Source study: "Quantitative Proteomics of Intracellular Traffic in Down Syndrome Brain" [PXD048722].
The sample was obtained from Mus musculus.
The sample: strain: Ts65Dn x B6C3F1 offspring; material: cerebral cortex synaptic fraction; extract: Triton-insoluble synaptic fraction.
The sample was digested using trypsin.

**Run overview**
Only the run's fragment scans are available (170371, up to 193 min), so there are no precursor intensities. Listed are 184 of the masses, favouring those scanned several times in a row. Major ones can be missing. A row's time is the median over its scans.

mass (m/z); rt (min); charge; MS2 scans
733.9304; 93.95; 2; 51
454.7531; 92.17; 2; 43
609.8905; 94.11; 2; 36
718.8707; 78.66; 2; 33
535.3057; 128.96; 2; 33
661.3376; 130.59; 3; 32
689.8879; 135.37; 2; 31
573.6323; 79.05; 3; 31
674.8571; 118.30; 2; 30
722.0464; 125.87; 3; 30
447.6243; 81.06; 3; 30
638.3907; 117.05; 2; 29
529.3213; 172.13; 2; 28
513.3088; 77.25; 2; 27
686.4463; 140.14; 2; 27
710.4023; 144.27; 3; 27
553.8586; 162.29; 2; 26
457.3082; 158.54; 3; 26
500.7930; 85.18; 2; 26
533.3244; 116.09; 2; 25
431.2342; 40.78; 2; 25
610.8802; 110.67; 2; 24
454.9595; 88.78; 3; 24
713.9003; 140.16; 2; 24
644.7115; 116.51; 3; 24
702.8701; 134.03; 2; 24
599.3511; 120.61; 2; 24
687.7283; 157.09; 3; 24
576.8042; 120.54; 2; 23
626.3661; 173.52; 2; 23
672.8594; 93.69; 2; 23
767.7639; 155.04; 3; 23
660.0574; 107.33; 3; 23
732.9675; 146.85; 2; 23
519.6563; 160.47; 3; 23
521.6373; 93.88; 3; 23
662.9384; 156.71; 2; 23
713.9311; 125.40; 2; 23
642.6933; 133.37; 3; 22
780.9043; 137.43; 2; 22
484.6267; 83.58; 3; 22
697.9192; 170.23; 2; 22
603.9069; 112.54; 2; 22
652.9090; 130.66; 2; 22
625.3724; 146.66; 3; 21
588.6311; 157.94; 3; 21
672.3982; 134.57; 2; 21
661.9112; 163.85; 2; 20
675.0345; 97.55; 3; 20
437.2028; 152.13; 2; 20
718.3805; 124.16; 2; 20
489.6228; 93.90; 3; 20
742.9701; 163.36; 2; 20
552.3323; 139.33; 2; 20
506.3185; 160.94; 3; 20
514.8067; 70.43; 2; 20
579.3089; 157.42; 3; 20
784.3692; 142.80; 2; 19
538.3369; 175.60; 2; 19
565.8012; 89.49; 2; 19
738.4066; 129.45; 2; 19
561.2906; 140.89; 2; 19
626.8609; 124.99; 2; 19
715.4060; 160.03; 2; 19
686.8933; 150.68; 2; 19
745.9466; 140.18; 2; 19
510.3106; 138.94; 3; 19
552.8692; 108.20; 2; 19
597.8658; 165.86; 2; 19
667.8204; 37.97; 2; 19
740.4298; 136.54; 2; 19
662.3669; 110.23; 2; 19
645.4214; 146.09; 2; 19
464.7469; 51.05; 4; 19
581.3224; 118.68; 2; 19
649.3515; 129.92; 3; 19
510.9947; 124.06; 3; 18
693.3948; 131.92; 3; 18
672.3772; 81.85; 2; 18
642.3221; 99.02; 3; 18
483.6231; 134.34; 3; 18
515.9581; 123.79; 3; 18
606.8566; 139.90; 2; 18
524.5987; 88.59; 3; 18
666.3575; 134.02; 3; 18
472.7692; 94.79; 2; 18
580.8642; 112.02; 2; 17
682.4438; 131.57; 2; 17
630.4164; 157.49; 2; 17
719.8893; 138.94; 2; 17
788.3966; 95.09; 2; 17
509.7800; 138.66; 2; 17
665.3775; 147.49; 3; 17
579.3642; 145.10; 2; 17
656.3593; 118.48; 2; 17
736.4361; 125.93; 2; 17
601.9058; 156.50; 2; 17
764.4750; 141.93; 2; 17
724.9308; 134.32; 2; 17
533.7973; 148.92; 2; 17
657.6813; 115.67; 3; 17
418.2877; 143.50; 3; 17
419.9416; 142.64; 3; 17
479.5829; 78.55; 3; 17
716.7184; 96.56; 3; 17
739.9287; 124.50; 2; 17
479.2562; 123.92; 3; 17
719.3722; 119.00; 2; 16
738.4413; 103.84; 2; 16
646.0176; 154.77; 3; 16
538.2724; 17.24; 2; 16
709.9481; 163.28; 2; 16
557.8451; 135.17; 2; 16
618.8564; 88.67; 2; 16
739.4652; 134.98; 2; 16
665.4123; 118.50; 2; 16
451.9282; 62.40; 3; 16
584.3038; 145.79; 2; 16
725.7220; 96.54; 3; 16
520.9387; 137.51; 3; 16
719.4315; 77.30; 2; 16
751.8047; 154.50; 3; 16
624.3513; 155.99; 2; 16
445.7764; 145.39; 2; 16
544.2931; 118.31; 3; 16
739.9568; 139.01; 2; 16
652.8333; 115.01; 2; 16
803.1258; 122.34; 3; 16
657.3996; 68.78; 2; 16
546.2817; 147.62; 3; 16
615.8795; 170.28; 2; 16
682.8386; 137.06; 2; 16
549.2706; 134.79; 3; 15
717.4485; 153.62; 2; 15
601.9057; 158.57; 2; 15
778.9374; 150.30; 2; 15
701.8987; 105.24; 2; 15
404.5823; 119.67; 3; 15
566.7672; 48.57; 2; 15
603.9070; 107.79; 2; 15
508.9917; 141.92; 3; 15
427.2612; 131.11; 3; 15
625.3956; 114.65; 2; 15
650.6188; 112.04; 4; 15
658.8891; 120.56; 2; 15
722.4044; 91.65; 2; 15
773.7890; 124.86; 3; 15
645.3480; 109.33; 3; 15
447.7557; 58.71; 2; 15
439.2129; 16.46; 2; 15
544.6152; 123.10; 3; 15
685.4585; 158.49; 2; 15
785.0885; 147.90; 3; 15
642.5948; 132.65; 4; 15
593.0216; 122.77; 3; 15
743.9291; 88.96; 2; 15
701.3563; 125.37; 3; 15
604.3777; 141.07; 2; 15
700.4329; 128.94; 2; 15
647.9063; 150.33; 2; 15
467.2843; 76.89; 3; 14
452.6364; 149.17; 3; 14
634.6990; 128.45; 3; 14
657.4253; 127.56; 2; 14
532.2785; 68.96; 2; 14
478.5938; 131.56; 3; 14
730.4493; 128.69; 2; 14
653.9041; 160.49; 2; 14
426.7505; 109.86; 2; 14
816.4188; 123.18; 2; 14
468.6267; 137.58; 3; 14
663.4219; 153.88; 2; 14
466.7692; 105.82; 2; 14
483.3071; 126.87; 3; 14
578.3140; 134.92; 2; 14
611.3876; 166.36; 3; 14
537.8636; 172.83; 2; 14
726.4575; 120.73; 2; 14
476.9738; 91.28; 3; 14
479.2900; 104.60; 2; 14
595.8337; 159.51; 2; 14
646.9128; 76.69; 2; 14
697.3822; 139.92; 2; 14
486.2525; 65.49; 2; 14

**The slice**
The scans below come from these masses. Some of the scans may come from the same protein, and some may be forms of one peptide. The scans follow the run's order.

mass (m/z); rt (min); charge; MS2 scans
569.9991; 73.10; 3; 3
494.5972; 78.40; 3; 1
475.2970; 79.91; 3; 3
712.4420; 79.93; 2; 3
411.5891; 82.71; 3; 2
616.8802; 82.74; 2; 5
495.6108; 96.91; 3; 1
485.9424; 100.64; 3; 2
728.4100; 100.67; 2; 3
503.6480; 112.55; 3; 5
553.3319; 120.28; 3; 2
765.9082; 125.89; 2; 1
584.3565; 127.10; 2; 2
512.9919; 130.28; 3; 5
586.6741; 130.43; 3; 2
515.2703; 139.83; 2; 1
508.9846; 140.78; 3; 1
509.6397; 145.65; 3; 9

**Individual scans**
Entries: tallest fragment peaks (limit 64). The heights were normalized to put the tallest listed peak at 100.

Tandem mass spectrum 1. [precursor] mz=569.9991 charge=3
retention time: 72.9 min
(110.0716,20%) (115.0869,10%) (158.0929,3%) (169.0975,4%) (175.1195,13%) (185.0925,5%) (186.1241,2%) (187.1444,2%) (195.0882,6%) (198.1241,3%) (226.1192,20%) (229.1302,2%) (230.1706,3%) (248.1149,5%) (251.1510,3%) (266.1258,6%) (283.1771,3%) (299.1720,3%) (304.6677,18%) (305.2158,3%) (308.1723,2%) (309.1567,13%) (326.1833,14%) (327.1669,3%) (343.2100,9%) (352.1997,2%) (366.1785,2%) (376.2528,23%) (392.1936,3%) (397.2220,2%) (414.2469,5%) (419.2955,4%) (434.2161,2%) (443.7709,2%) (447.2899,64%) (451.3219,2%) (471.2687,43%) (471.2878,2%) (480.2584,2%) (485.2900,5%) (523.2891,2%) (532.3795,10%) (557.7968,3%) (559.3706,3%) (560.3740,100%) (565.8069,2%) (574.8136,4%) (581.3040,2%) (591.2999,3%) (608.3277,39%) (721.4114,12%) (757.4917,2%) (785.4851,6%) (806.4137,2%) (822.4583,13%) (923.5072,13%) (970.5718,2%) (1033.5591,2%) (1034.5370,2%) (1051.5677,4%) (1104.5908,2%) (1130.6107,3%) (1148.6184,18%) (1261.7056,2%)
Shortlist:
- (+304.21)-AALPQTTIHGAPAR (confidence 0.99)
Assignments:
175.1195  y1
343.2100  y3
414.2469  y4
471.2687  y5
608.3277  y6
304.6677  y6^2
721.4114  y7
822.4583  y8
923.5072  y9
1051.5677  y10
1148.6184  y11
574.8136  y11^2
1261.7056  y12
376.2528  b1
447.2899  b2
560.3740  b3
785.4851  b5
158.0929  y1-NH3
229.1302  y2-NH3
326.1833  y3-NH3
397.2220  y4-NH3
591.2999  y6-NH3
1033.5591  y10-H2O
1034.5370  y10-NH3
1130.6107  y11-H2O
565.8069  y11-H2O^2
419.2955  a2
532.3795  a3
757.4917  a5
169.0975  int(AP)
195.0882  int(HG)
198.1241  int(PQ-CO)
226.1192  int(PQ)
251.1510  int(IH)
266.1258  int(HGA)
308.1723  int(IHG)
309.1567  int(PQT-H2O)
327.1669  int(PQT)
352.1997  int(TIH)
110.0716  Imm-H
305.2158  whole tag

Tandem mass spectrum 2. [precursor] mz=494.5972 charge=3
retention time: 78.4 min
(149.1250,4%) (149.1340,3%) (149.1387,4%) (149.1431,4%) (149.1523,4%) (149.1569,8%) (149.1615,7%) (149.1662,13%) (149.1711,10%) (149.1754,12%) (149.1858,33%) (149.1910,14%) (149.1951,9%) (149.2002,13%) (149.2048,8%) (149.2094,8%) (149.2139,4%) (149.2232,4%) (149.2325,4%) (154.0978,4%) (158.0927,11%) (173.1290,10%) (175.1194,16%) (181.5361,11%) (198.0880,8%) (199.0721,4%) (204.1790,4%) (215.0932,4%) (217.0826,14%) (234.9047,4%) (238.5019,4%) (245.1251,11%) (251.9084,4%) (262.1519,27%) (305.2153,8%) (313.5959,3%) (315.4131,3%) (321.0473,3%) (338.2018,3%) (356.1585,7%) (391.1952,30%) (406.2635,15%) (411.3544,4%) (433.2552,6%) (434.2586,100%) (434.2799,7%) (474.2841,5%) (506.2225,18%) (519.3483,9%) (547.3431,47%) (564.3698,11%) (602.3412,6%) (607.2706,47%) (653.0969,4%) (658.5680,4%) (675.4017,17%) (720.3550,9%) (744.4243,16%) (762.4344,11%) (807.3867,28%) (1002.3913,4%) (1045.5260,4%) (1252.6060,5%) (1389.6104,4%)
Shortlist:
- (+304.21)-EIQSITDESR (confidence 0.99)
Assignments:
175.1194  y1
262.1519  y2
391.1952  y3
506.2225  y4
607.2706  y5
720.3550  y6
807.3867  y7
434.2586  b1
547.3431  b2
675.4017  b3
762.4344  b4
158.0927  y1-NH3
245.1251  y2-NH3
744.4243  b4-H2O
406.2635  a1
519.3483  a2
199.0721  int(TD-H2O)
217.0826  int(TD)
305.2153  whole tag

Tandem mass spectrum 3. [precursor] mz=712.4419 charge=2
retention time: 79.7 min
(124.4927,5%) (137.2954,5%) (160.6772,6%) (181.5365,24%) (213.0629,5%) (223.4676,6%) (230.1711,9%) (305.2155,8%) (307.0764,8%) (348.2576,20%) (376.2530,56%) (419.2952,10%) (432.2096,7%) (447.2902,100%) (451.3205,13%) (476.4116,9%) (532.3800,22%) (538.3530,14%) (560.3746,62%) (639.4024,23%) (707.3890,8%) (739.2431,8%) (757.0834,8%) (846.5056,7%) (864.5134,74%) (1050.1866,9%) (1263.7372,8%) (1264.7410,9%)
Shortlist:
- (+304.21)-AALPQTSK(+304.21) (confidence 0.99)
Assignments:
451.3205  y1
538.3530  y2
639.4024  y3
864.5134  y5
376.2530  b1
447.2902  b2
560.3746  b3
846.5056  y5-H2O
348.2576  a1
419.2952  a2
532.3800  a3
305.2155  whole tag

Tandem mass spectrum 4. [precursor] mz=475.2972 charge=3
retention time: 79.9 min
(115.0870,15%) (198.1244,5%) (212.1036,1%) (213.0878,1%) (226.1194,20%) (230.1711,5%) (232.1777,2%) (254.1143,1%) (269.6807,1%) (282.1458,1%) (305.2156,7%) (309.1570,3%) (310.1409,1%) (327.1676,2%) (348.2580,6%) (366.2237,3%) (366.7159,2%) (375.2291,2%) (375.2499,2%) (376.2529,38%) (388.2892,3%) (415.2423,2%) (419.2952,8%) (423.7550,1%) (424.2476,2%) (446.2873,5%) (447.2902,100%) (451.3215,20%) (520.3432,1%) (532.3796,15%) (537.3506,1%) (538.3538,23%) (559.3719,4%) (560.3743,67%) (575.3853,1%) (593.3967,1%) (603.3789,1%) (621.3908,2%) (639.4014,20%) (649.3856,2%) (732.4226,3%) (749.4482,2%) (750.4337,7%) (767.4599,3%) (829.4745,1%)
Same neutral mass as scan 3, in a different charge state and at about the same time. Recurring here: scan 3's b1, b2, b3, y1, y2 and y3.
Shortlist:
- (+304.21)-AALPQTSK(+304.21) (confidence 0.99)
Assignments:
451.3215  y1
538.3538  y2
269.6807  y2^2
639.4014  y3
767.4599  y4
376.2529  b1
447.2902  b2
560.3743  b3
520.3432  y2-H2O
621.3908  y3-H2O
749.4482  y4-H2O
750.4337  y4-NH3
375.2291  y4-H2O^2
423.7550  y5-H2O^2
424.2476  y5-NH3^2
348.2580  a1
419.2952  a2
532.3796  a3
198.1244  int(PQ-CO)
226.1194  int(PQ)
309.1570  int(PQT-H2O)
327.1676  int(PQT)
305.2156  whole tag

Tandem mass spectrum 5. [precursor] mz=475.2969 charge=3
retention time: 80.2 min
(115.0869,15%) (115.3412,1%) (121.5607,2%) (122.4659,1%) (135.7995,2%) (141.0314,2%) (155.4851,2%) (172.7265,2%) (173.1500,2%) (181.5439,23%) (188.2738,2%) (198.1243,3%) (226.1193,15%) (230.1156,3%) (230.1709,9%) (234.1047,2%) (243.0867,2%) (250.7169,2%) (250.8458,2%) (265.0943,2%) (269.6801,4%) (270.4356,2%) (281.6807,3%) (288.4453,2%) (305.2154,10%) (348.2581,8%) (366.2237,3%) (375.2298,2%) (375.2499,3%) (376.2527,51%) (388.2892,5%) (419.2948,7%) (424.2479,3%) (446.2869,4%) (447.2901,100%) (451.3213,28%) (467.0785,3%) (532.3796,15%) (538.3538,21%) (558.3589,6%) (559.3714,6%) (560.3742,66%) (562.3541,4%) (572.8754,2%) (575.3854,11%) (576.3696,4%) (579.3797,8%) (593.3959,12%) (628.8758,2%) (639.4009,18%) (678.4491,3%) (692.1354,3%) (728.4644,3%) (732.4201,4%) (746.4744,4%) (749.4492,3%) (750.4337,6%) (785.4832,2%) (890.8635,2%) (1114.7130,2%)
Same neutral mass as scan 3, at another charge and at about the same time. Recurring here: scan 3's b1, b2, b3, y1, y2 and y3.
Shortlist:
- (+304.21)-AALPQTSK(+304.21) (confidence 0.99)
Assignments:
451.3213  y1
538.3538  y2
269.6801  y2^2
639.4009  y3
376.2527  b1
447.2901  b2
560.3742  b3
785.4832  b5
749.4492  y4-H2O
750.4337  y4-NH3
375.2298  y4-H2O^2
424.2479  y5-NH3^2
348.2581  a1
419.2948  a2
532.3796  a3
198.1243  int(PQ-CO)
226.1193  int(PQ)
230.1156  int(QT)
305.2154  whole tag

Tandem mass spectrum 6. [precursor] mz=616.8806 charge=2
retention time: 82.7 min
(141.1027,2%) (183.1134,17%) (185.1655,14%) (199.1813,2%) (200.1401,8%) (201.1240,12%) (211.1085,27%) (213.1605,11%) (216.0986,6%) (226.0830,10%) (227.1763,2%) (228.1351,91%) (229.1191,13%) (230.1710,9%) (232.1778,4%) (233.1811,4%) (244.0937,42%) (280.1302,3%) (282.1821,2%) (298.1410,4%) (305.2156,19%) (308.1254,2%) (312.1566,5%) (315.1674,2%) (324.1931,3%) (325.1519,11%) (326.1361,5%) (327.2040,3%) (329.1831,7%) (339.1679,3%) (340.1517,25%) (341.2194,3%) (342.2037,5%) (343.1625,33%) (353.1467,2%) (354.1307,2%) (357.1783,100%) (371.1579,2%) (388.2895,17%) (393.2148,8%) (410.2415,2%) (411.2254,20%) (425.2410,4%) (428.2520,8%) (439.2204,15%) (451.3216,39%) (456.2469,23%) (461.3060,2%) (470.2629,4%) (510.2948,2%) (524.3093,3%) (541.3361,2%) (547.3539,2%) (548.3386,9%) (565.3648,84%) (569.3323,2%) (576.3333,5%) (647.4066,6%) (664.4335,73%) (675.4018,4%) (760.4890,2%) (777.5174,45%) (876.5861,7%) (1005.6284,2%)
Shortlist:
- LNEVIVNK(+304.21) (confidence 0.99)
Assignments:
451.3216  y1
565.3648  y2
664.4335  y3
777.5174  y4
876.5861  y5
1005.6284  y6
228.1351  b2
357.1783  b3
456.2469  b4
569.3323  b5
547.3539  y2-H2O
548.3386  y2-NH3
647.4066  y3-NH3
760.4890  y4-NH3
211.1085  b2-NH3
339.1679  b3-H2O
340.1517  b3-NH3
439.2204  b4-NH3
200.1401  a2
329.1831  a3
428.2520  a4
541.3361  a5
185.1655  int(VI-CO)
201.1240  int(EV-CO)
213.1605  int(VI)
216.0986  int(NE-CO)
226.0830  int(NE-H2O)
229.1191  int(EV)
244.0937  int(NE)
324.1931  int(EVI-H2O)
325.1519  int(NEV-H2O)
327.2040  int(IVN)
342.2037  int(EVI)
343.1625  int(NEV)
305.2156  whole tag

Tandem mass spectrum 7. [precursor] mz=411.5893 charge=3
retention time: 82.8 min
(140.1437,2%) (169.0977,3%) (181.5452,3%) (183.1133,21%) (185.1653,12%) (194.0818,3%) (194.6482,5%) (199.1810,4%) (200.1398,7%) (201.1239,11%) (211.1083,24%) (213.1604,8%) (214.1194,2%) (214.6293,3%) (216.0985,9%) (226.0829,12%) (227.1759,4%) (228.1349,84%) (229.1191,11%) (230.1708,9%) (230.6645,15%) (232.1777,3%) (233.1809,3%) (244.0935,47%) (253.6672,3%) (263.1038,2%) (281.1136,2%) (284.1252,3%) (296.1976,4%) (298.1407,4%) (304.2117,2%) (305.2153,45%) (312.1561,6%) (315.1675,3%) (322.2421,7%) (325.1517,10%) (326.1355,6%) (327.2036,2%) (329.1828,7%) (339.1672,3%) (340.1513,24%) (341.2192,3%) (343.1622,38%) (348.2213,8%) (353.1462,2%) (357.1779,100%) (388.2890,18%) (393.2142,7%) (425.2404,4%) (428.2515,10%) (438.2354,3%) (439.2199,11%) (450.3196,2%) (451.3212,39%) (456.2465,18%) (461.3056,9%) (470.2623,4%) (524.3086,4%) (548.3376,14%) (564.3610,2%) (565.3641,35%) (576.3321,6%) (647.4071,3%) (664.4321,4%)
Same neutral mass as scan 6, in a different charge state and at about the same time. Shared peaks include that scan's b2, b3, b4, y1, y2 and y3.
Shortlist:
- LNEVIVNK(+304.21) (confidence 0.99)
Assignments:
451.3212  y1
565.3641  y2
664.4321  y3
228.1349  b2
357.1779  b3
456.2465  b4
548.3376  y2-NH3
647.4071  y3-NH3
211.1083  b2-NH3
339.1672  b3-H2O
340.1513  b3-NH3
438.2354  b4-H2O
439.2199  b4-NH3
200.1398  a2
329.1828  a3
428.2515  a4
185.1653  int(VI-CO)
201.1239  int(EV-CO)
213.1604  int(VI)
214.1194  int(VN)
216.0985  int(NE-CO)
226.0829  int(NE-H2O)
229.1191  int(EV)
244.0935  int(NE)
325.1517  int(NEV-H2O)
327.2036  int(IVN)
343.1622  int(NEV)
305.2153  whole tag

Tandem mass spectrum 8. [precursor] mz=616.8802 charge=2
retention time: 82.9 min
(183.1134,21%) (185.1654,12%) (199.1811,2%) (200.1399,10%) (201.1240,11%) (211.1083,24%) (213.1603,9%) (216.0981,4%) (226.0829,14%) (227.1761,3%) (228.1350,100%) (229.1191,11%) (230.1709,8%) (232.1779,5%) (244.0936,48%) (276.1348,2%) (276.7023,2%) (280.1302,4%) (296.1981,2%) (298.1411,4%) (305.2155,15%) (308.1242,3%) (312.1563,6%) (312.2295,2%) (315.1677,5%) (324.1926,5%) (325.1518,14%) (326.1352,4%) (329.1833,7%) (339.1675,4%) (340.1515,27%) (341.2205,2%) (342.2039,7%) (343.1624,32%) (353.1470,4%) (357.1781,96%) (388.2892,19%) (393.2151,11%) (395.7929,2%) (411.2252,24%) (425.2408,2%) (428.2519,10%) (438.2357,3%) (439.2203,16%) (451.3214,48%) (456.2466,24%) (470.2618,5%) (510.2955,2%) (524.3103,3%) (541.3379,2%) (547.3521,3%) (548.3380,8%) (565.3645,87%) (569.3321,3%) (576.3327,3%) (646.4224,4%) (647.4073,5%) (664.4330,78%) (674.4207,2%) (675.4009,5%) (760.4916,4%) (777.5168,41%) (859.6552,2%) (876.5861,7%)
The same neutral mass as scan 7, in a different charge state and at about the same time. The peaks in common include that scan's b2, b3, b4, y1, y2 and y3.
Shortlist:
- LNEVIVNK(+304.21) (confidence 0.99)
Assignments:
451.3214  y1
565.3645  y2
664.4330  y3
777.5168  y4
876.5861  y5
228.1350  b2
357.1781  b3
456.2466  b4
569.3321  b5
547.3521  y2-H2O
548.3380  y2-NH3
646.4224  y3-H2O
647.4073  y3-NH3
760.4916  y4-NH3
211.1083  b2-NH3
339.1675  b3-H2O
340.1515  b3-NH3
438.2357  b4-H2O
439.2203  b4-NH3
200.1399  a2
329.1833  a3
428.2519  a4
541.3379  a5
185.1654  int(VI-CO)
201.1240  int(EV-CO)
213.1603  int(VI)
216.0981  int(NE-CO)
226.0829  int(NE-H2O)
229.1191  int(EV)
244.0936  int(NE)
312.2295  int(VIV)
324.1926  int(EVI-H2O)
325.1518  int(NEV-H2O)
342.2039  int(EVI)
343.1624  int(NEV)
305.2155  whole tag

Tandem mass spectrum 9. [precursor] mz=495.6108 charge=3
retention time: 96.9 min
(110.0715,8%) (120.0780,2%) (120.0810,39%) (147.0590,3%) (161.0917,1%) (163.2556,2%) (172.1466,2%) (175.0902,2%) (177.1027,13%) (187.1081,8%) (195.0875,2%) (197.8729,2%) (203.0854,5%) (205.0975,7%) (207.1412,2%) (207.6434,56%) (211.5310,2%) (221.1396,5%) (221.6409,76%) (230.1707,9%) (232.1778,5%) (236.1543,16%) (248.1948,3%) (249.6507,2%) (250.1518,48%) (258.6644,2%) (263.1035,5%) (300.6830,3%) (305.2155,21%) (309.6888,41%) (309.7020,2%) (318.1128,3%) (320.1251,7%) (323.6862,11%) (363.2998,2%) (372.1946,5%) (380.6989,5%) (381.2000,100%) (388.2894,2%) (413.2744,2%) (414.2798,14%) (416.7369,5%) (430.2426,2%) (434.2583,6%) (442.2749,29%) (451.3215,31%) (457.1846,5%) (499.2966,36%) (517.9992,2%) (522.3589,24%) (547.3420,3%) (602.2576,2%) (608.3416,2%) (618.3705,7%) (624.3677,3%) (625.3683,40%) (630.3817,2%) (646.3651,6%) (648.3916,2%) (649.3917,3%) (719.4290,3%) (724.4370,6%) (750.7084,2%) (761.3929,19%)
Shortlist:
- (+304.21)-HGFDVCAK(+304.21) (confidence 0.99)
Assignments:
451.3215  y1
522.3589  y2
625.3683  y3
724.4370  y4
442.2749  b1
221.6409  b1^2
499.2966  b2
250.1518  b2^2
646.3651  b3
323.6862  b3^2
761.3929  b4
381.2000  b4^2
608.3416  y3-NH3
372.1946  b4-H2O^2
414.2798  a1
618.3705  a3
175.0902  int(VC-CO)
177.1027  int(GF-CO)
203.0854  int(VC)
205.0975  int(GF)
263.1035  int(FD)
318.1128  int(DVC)
320.1251  int(GFD)
110.0715  Imm-H
120.0810  Imm-F
305.2155  whole tag

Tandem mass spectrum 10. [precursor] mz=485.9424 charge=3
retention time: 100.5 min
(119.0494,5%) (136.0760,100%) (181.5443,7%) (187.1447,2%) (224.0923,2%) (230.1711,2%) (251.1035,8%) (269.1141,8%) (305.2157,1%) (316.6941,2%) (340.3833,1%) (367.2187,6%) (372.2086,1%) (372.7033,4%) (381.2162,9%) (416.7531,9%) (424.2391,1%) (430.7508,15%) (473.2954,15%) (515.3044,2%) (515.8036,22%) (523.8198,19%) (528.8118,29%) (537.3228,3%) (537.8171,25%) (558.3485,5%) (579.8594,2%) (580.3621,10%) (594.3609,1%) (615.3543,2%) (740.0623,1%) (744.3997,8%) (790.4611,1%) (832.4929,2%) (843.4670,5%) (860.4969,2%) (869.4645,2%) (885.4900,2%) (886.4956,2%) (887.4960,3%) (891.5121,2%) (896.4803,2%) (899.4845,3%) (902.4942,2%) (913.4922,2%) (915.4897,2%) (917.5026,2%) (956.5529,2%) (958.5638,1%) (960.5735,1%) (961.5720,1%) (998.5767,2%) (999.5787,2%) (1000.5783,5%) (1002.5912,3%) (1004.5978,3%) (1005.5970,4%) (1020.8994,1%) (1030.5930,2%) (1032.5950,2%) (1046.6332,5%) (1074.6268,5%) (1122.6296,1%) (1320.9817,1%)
Shortlist:
- (+304.21)-GGGREVITIYS (confidence 0.98)
Assignments:
269.1141  y2
316.6941  b4^2
381.2162  b5^2
860.4969  b6
430.7508  b6^2
1074.6268  b8
537.8171  b8^2
594.3609  b9^2
251.1035  y2-H2O
615.3543  b4-NH3
744.3997  b5-NH3
372.2086  b5-H2O^2
372.7033  b5-NH3^2
843.4670  b6-NH3
956.5529  b7-NH3
528.8118  b8-H2O^2
1046.6332  a8
136.0760  Imm-Y
305.2157  whole tag

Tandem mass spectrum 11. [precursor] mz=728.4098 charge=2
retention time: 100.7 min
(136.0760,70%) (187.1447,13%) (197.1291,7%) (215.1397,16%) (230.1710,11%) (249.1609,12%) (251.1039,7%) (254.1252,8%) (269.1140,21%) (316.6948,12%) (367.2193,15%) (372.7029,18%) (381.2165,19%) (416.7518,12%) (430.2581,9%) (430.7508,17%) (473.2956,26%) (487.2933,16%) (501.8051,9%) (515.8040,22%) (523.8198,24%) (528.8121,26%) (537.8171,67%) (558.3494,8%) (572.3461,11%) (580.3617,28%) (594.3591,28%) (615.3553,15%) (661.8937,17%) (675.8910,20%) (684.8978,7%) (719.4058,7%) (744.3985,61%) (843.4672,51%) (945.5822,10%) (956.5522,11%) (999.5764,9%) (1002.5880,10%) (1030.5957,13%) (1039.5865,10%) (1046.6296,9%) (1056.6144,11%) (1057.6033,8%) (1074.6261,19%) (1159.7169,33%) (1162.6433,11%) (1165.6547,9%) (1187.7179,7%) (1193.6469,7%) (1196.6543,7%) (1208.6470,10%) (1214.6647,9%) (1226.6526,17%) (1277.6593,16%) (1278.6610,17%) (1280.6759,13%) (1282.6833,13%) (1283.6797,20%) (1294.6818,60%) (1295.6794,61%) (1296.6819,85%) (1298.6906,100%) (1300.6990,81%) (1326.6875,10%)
The same neutral mass as scan 10, in a different charge state and at about the same time. Shared peaks include that scan's b5^2, b6^2, b8, b8^2, b9^2 and y2.
Shortlist:
- (+304.21)-GGGREVITIYS (confidence 0.99)
Assignments:
269.1140  y2
381.2165  b5^2
430.7508  b6^2
487.2933  b7^2
1074.6261  b8
537.8171  b8^2
1187.7179  b9
594.3591  b9^2
675.8910  b10^2
251.1039  y2-H2O
615.3553  b4-NH3
744.3985  b5-NH3
372.7029  b5-NH3^2
843.4672  b6-NH3
956.5522  b7-NH3
1056.6144  b8-H2O
1057.6033  b8-NH3
528.8121  b8-H2O^2
1046.6296  a8
1159.7169  a9
719.4058  precursor-H2O^2
136.0760  Imm-Y

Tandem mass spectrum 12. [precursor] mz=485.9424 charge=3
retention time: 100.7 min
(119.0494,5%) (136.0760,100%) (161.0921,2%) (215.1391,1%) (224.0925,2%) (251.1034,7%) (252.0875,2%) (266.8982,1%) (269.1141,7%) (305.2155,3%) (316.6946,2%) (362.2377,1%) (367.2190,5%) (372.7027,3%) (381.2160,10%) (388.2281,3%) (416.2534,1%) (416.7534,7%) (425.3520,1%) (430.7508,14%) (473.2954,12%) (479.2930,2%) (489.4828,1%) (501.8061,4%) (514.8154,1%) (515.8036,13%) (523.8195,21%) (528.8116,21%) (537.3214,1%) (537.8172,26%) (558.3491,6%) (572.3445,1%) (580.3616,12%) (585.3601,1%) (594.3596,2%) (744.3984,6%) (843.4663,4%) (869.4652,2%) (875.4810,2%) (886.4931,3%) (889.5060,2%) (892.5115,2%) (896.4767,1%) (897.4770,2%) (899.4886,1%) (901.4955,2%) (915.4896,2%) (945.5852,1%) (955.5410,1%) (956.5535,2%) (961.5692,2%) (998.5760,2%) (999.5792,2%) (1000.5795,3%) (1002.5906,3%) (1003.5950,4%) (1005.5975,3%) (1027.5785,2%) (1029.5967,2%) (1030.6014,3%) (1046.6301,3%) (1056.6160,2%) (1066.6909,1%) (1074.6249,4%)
Same precursor as scan 10 and at about the same time. The peaks in common include that scan's b4^2, b5^2, b6^2, b8, b8^2, b9^2 and y2.
Shortlist:
- (+304.21)-GGGREVITIYS (confidence 0.99)
Assignments:
269.1141  y2
362.2377  b1
316.6946  b4^2
381.2160  b5^2
430.7508  b6^2
1074.6249  b8
537.8172  b8^2
594.3596  b9^2
251.1034  y2-H2O
744.3984  b5-NH3
372.7027  b5-NH3^2
843.4663  b6-NH3
956.5535  b7-NH3
1056.6160  b8-H2O
528.8116  b8-H2O^2
1046.6301  a8
215.1391  int(IT)
136.0760  Imm-Y
305.2155  whole tag

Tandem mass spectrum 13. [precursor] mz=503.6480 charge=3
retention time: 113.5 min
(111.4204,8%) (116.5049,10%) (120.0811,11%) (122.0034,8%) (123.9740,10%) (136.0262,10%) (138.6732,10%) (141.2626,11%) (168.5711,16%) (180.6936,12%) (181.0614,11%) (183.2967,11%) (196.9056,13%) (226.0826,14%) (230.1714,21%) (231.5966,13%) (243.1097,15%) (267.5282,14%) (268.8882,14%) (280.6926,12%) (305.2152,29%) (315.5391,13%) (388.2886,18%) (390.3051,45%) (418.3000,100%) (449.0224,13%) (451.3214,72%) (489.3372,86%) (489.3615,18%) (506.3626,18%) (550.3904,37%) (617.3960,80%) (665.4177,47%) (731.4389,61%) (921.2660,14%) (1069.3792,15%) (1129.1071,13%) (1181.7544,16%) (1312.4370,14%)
Shortlist:
- (+304.21)-LAQNIDVK(+304.21) (confidence 0.99)
Assignments:
451.3214  y1
550.3904  y2
665.4177  y3
418.3000  b1
489.3372  b2
617.3960  b3
731.4389  b4
390.3051  a1
243.1097  int(QN)
305.2152  whole tag

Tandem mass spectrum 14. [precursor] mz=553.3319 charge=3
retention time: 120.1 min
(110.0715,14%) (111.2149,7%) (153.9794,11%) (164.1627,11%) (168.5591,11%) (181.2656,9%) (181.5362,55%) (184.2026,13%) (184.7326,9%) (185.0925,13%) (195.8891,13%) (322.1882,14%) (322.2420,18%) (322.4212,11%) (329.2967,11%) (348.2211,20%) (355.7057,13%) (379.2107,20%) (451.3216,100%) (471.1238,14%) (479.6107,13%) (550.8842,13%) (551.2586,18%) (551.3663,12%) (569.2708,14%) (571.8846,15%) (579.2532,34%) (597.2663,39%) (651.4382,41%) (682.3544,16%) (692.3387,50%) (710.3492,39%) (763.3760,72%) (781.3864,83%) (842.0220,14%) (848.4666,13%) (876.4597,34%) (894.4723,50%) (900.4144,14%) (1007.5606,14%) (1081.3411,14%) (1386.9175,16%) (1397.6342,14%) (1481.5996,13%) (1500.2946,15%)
Shortlist:
- ETTAGHLALLVTK(+304.21) (confidence 0.99)
Assignments:
451.3216  y1
651.4382  y3
597.2663  b6
710.3492  b7
781.3864  b8
894.4723  b9
1007.5606  b10
579.2532  b6-H2O
692.3387  b7-H2O
763.3760  b8-H2O
876.4597  b9-H2O
569.2708  a6
682.3544  a7
322.1882  int(HLA)
379.2107  int(AGHL)
110.0715  Imm-H

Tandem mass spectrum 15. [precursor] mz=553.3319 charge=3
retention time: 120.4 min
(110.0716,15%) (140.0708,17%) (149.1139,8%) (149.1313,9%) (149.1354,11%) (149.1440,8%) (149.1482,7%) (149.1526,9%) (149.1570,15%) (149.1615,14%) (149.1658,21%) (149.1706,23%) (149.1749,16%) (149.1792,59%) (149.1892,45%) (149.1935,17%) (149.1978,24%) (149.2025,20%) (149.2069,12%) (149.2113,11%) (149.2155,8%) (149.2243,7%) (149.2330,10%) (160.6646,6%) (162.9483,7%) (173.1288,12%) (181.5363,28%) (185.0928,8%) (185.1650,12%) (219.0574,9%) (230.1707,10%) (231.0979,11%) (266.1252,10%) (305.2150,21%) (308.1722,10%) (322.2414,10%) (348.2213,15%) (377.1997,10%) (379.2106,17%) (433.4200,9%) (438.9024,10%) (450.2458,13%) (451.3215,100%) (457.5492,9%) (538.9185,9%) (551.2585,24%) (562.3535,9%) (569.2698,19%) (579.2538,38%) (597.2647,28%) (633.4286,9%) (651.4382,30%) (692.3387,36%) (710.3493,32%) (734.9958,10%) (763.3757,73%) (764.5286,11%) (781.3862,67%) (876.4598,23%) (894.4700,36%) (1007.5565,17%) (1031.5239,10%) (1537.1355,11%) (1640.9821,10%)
The same precursor as scan 14 and at about the same time. The peaks in common include scan 14's b6, b7, b8, b9, b10, y1 and y3.
Shortlist:
- ETTAGHLALLVTK(+304.21) (confidence 0.99)
Assignments:
451.3215  y1
651.4382  y3
764.5286  y4
231.0979  b2
597.2647  b6
710.3493  b7
781.3862  b8
894.4700  b9
1007.5565  b10
633.4286  y3-H2O
579.2538  b6-H2O
692.3387  b7-H2O
763.3757  b8-H2O
876.4598  b9-H2O
569.2698  a6
266.1252  int(AGH)
308.1722  int(GHL)
379.2106  int(AGHL)
110.0716  Imm-H
305.2150  whole tag

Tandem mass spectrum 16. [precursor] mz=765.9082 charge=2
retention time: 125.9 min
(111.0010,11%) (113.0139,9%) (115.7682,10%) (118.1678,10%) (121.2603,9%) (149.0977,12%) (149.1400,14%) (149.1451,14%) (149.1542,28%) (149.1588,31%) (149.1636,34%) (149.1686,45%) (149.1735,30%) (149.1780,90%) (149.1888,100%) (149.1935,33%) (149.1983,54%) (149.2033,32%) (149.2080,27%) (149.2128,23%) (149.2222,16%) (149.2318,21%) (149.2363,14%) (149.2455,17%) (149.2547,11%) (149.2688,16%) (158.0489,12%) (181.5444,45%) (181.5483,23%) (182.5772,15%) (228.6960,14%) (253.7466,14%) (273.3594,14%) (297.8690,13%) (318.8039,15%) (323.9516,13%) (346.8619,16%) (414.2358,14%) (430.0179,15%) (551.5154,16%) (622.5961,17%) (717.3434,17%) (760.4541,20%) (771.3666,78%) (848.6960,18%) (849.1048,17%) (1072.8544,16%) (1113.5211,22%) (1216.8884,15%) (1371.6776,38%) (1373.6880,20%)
Shortlist:
- (+304.21)-LNLDSFSSTSR (confidence 0.60)
Assignments:
771.3666  y7
1113.5211  y10
760.4541  b4

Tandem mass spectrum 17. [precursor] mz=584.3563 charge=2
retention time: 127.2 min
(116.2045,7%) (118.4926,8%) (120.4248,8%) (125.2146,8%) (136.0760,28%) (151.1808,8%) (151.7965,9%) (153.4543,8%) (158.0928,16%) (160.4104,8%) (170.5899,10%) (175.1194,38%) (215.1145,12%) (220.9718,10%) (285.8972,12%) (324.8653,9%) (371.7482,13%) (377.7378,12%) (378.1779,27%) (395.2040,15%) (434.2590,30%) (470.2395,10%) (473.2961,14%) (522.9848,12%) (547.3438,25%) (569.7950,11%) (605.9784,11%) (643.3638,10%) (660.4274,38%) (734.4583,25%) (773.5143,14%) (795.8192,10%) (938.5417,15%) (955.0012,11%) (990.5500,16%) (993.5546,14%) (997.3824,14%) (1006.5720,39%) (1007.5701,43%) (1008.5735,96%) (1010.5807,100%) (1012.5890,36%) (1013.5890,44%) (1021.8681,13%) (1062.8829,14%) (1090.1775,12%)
Shortlist:
- (+304.21)-ELLLYGR (confidence 0.50)
Assignments:
175.1194  y1
395.2040  y3
734.4583  y6
434.2590  b1
547.3438  b2
660.4274  b3
773.5143  b4
158.0928  y1-NH3
215.1145  y2-NH3
378.1779  y3-NH3
136.0760  Imm-Y

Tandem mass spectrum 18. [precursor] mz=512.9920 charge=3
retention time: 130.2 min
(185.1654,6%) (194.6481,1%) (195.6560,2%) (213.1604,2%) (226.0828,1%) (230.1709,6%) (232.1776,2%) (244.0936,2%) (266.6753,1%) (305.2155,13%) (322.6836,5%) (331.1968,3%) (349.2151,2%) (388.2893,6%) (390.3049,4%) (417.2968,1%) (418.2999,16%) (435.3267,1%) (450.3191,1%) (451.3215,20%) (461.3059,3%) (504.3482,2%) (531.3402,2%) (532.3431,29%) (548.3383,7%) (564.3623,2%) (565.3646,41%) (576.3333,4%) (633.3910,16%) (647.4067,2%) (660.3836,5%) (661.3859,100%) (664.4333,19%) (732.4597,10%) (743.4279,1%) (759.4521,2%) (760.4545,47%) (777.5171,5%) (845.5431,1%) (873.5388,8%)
Compared with scan 6, this peptide measures about 304.21 Da heavier. Shared peaks include scan 6's y1, y2, y3 and y4. Moved by the same mass: scan 6's b2 to 532.3431, b3 to 661.3859, b4 to 760.4545, b5 to 873.5388.
Shortlist:
- (+304.21)-LNEVIVNK(+304.21) (confidence 0.99)
Assignments:
451.3215  y1
565.3646  y2
664.4333  y3
777.5171  y4
418.2999  b1
532.3431  b2
661.3859  b3
760.4545  b4
873.5388  b5
548.3383  y2-NH3
647.4067  y3-NH3
743.4279  b4-NH3
390.3049  a1
504.3482  a2
633.3910  a3
732.4597  a4
845.5431  a5
185.1654  int(VI-CO)
213.1604  int(VI)
226.0828  int(NE-H2O)
244.0936  int(NE)
305.2155  whole tag

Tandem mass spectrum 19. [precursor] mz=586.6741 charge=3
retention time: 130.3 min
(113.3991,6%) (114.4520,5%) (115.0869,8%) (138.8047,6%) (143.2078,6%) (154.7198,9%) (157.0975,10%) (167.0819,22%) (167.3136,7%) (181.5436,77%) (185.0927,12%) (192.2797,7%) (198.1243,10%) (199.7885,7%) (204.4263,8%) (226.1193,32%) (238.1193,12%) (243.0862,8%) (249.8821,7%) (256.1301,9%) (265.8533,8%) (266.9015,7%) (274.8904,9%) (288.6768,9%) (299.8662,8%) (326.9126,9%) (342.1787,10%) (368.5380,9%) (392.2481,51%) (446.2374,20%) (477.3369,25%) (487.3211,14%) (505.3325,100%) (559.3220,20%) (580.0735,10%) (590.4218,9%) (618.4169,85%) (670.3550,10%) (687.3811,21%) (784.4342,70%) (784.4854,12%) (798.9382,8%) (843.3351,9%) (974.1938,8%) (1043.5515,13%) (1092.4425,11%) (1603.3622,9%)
Shortlist:
- (+304.21)-SLIPSATPQLSPSR (confidence 0.99)
Assignments:
446.2374  y4
559.3220  y5
687.3811  y6
784.4342  y7
1043.5515  y10
392.2481  b1
505.3325  b2
618.4169  b3
342.1787  y3-NH3
670.3550  y6-NH3
487.3211  b2-H2O
784.4854  b5-H2O
477.3369  a2
590.4218  a3
157.0975  int(PS-CO)
167.0819  int(PS-H2O)
185.0927  int(PS)
198.1243  int(PQ-CO)
226.1193  int(PQ)
238.1193  int(PSA-H2O)
256.1301  int(PSA)

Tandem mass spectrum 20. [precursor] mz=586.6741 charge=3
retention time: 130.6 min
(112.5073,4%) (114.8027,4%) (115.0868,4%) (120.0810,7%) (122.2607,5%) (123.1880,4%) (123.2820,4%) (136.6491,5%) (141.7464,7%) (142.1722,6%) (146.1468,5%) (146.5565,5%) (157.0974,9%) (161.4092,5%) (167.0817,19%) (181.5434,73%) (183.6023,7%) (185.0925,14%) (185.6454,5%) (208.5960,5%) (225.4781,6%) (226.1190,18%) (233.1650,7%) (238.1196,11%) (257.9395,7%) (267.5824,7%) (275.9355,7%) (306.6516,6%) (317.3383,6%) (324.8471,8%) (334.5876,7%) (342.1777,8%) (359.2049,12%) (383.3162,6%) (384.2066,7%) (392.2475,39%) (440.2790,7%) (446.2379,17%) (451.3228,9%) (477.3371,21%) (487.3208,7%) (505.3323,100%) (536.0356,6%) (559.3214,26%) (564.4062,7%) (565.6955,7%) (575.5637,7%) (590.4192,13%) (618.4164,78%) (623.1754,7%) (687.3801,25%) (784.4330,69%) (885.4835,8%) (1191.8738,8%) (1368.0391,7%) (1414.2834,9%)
The same precursor as scan 19 and at about the same time. Recurring here: scan 19's b1, b2, b3, y4, y5, y6 and y7.
Shortlist:
- (+304.21)-SLIPSATPQLSPSR (confidence 0.99)
Assignments:
359.2049  y3
446.2379  y4
559.3214  y5
687.3801  y6
784.4330  y7
885.4835  y8
392.2475  b1
505.3323  b2
618.4164  b3
342.1777  y3-NH3
384.2066  y7-NH3^2
487.3208  b2-H2O
477.3371  a2
590.4192  a3
157.0974  int(PS-CO)
167.0817  int(PS-H2O)
185.0925  int(PS)
226.1190  int(PQ)

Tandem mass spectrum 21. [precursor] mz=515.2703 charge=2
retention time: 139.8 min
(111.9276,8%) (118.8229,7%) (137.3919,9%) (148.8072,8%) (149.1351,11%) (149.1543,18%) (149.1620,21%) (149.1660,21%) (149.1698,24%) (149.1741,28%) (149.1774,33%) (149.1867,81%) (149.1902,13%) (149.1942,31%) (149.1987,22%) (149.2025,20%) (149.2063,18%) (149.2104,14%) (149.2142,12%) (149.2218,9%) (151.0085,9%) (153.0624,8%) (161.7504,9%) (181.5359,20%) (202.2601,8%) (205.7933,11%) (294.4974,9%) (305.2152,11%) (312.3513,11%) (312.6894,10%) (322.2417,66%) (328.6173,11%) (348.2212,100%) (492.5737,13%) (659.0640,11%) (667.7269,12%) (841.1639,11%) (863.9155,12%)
Shortlist: unidentified

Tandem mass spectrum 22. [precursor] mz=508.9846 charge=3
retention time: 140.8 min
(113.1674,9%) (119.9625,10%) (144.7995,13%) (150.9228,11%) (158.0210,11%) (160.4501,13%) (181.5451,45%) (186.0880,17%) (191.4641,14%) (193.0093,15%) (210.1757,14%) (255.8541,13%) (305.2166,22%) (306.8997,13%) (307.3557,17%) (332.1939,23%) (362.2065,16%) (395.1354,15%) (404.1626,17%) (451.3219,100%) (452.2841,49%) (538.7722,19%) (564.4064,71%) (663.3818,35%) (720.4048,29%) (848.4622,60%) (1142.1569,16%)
Shortlist:
- (+304.21)-FGPGGQLLK(+304.21) (confidence 0.99)
Assignments:
451.3219  y1
564.4064  y2
452.2841  b1
663.3818  b4
720.4048  b5
848.4622  b6
186.0880  int(GQ)
305.2166  whole tag

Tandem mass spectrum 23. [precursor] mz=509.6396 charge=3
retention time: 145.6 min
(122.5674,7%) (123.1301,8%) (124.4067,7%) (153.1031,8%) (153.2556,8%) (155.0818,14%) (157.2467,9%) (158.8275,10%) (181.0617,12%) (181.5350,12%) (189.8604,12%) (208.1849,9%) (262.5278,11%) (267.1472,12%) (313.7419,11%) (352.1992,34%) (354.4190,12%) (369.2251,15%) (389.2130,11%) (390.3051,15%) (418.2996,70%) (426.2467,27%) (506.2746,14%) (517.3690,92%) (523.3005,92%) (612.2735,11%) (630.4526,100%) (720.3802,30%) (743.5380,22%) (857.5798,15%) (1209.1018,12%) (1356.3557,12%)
Shortlist:
- (+304.21)-LVLLNM(+15.99)PGPPR (confidence 0.99)
Assignments:
369.2251  y3
426.2467  y4
523.3005  y5
418.2996  b1
517.3690  b2
630.4526  b3
743.5380  b4
857.5798  b5
352.1992  y3-NH3
506.2746  y5-NH3
720.3802  y7-CH4SO
390.3051  a1
155.0818  int(PG)

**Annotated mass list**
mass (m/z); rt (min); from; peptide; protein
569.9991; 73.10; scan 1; (+304.21)-AALPQTTIHGAPAR; Prr36
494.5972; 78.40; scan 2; (+304.21)-EIQSITDESR; Slc12a5
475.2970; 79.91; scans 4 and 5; (+304.21)-AALPQTSK(+304.21); Prr36
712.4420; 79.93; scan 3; (+304.21)-AALPQTSK(+304.21); Prr36
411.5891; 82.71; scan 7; LNEVIVNK(+304.21); Slc12a5 (or a close relative)
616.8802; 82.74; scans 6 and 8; LNEVIVNK(+304.21); Slc12a5 (or a close relative)
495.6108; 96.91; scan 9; (+304.21)-HGFDVCAK(+304.21); Slc12a5
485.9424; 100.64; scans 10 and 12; (+304.21)-GGGREVITIYS; Slc12a5 (or a close relative)
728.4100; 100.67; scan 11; (+304.21)-GGGREVITIYS; Slc12a5 (or a close relative)
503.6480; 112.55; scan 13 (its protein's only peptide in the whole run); (+304.21)-LAQNIDVK(+304.21); Ubash3b (rests on one peptide)
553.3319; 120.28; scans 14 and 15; ETTAGHLALLVTK(+304.21); Slc12a5
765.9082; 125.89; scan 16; (+304.21)-LNLDSFSSTSR (uncertain); Sec16a, if the peptide is right
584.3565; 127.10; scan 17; (+304.21)-ELLLYGR (only a guess); Sec16a, if the peptide is right
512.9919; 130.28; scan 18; (+304.21)-LNEVIVNK(+304.21); Slc12a5 (or a close relative)
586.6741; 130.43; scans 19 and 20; (+304.21)-SLIPSATPQLSPSR; Prr36
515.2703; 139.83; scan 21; no label; -
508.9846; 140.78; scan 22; (+304.21)-FGPGGQLLK(+304.21); Sec16a
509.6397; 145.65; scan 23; (+304.21)-LVLLNM(+15.99)PGPPR; Slc12a5 (or a close relative)

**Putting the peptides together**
- Scans 1, 3, 4, 5, 19 and 20: 3 peptides of Proline rich 36 (Prr36, E9PV26). These scans cover residues 68-75, 100-113 and 278-291 of its 1098 residues.
- Scans 2, 6, 7, 8, 9, 10, 11, 12, 14, 15, 18 and 23: 6 peptides of Solute carrier family 12 member 5 (Slc12a5, Q91V14). These scans cover residues 320-327, 820-832, 952-961, 1078-1085, 1091-1101 and 1128-1138 of its 1138 residues. 3 of the peptides could also come from a close relative.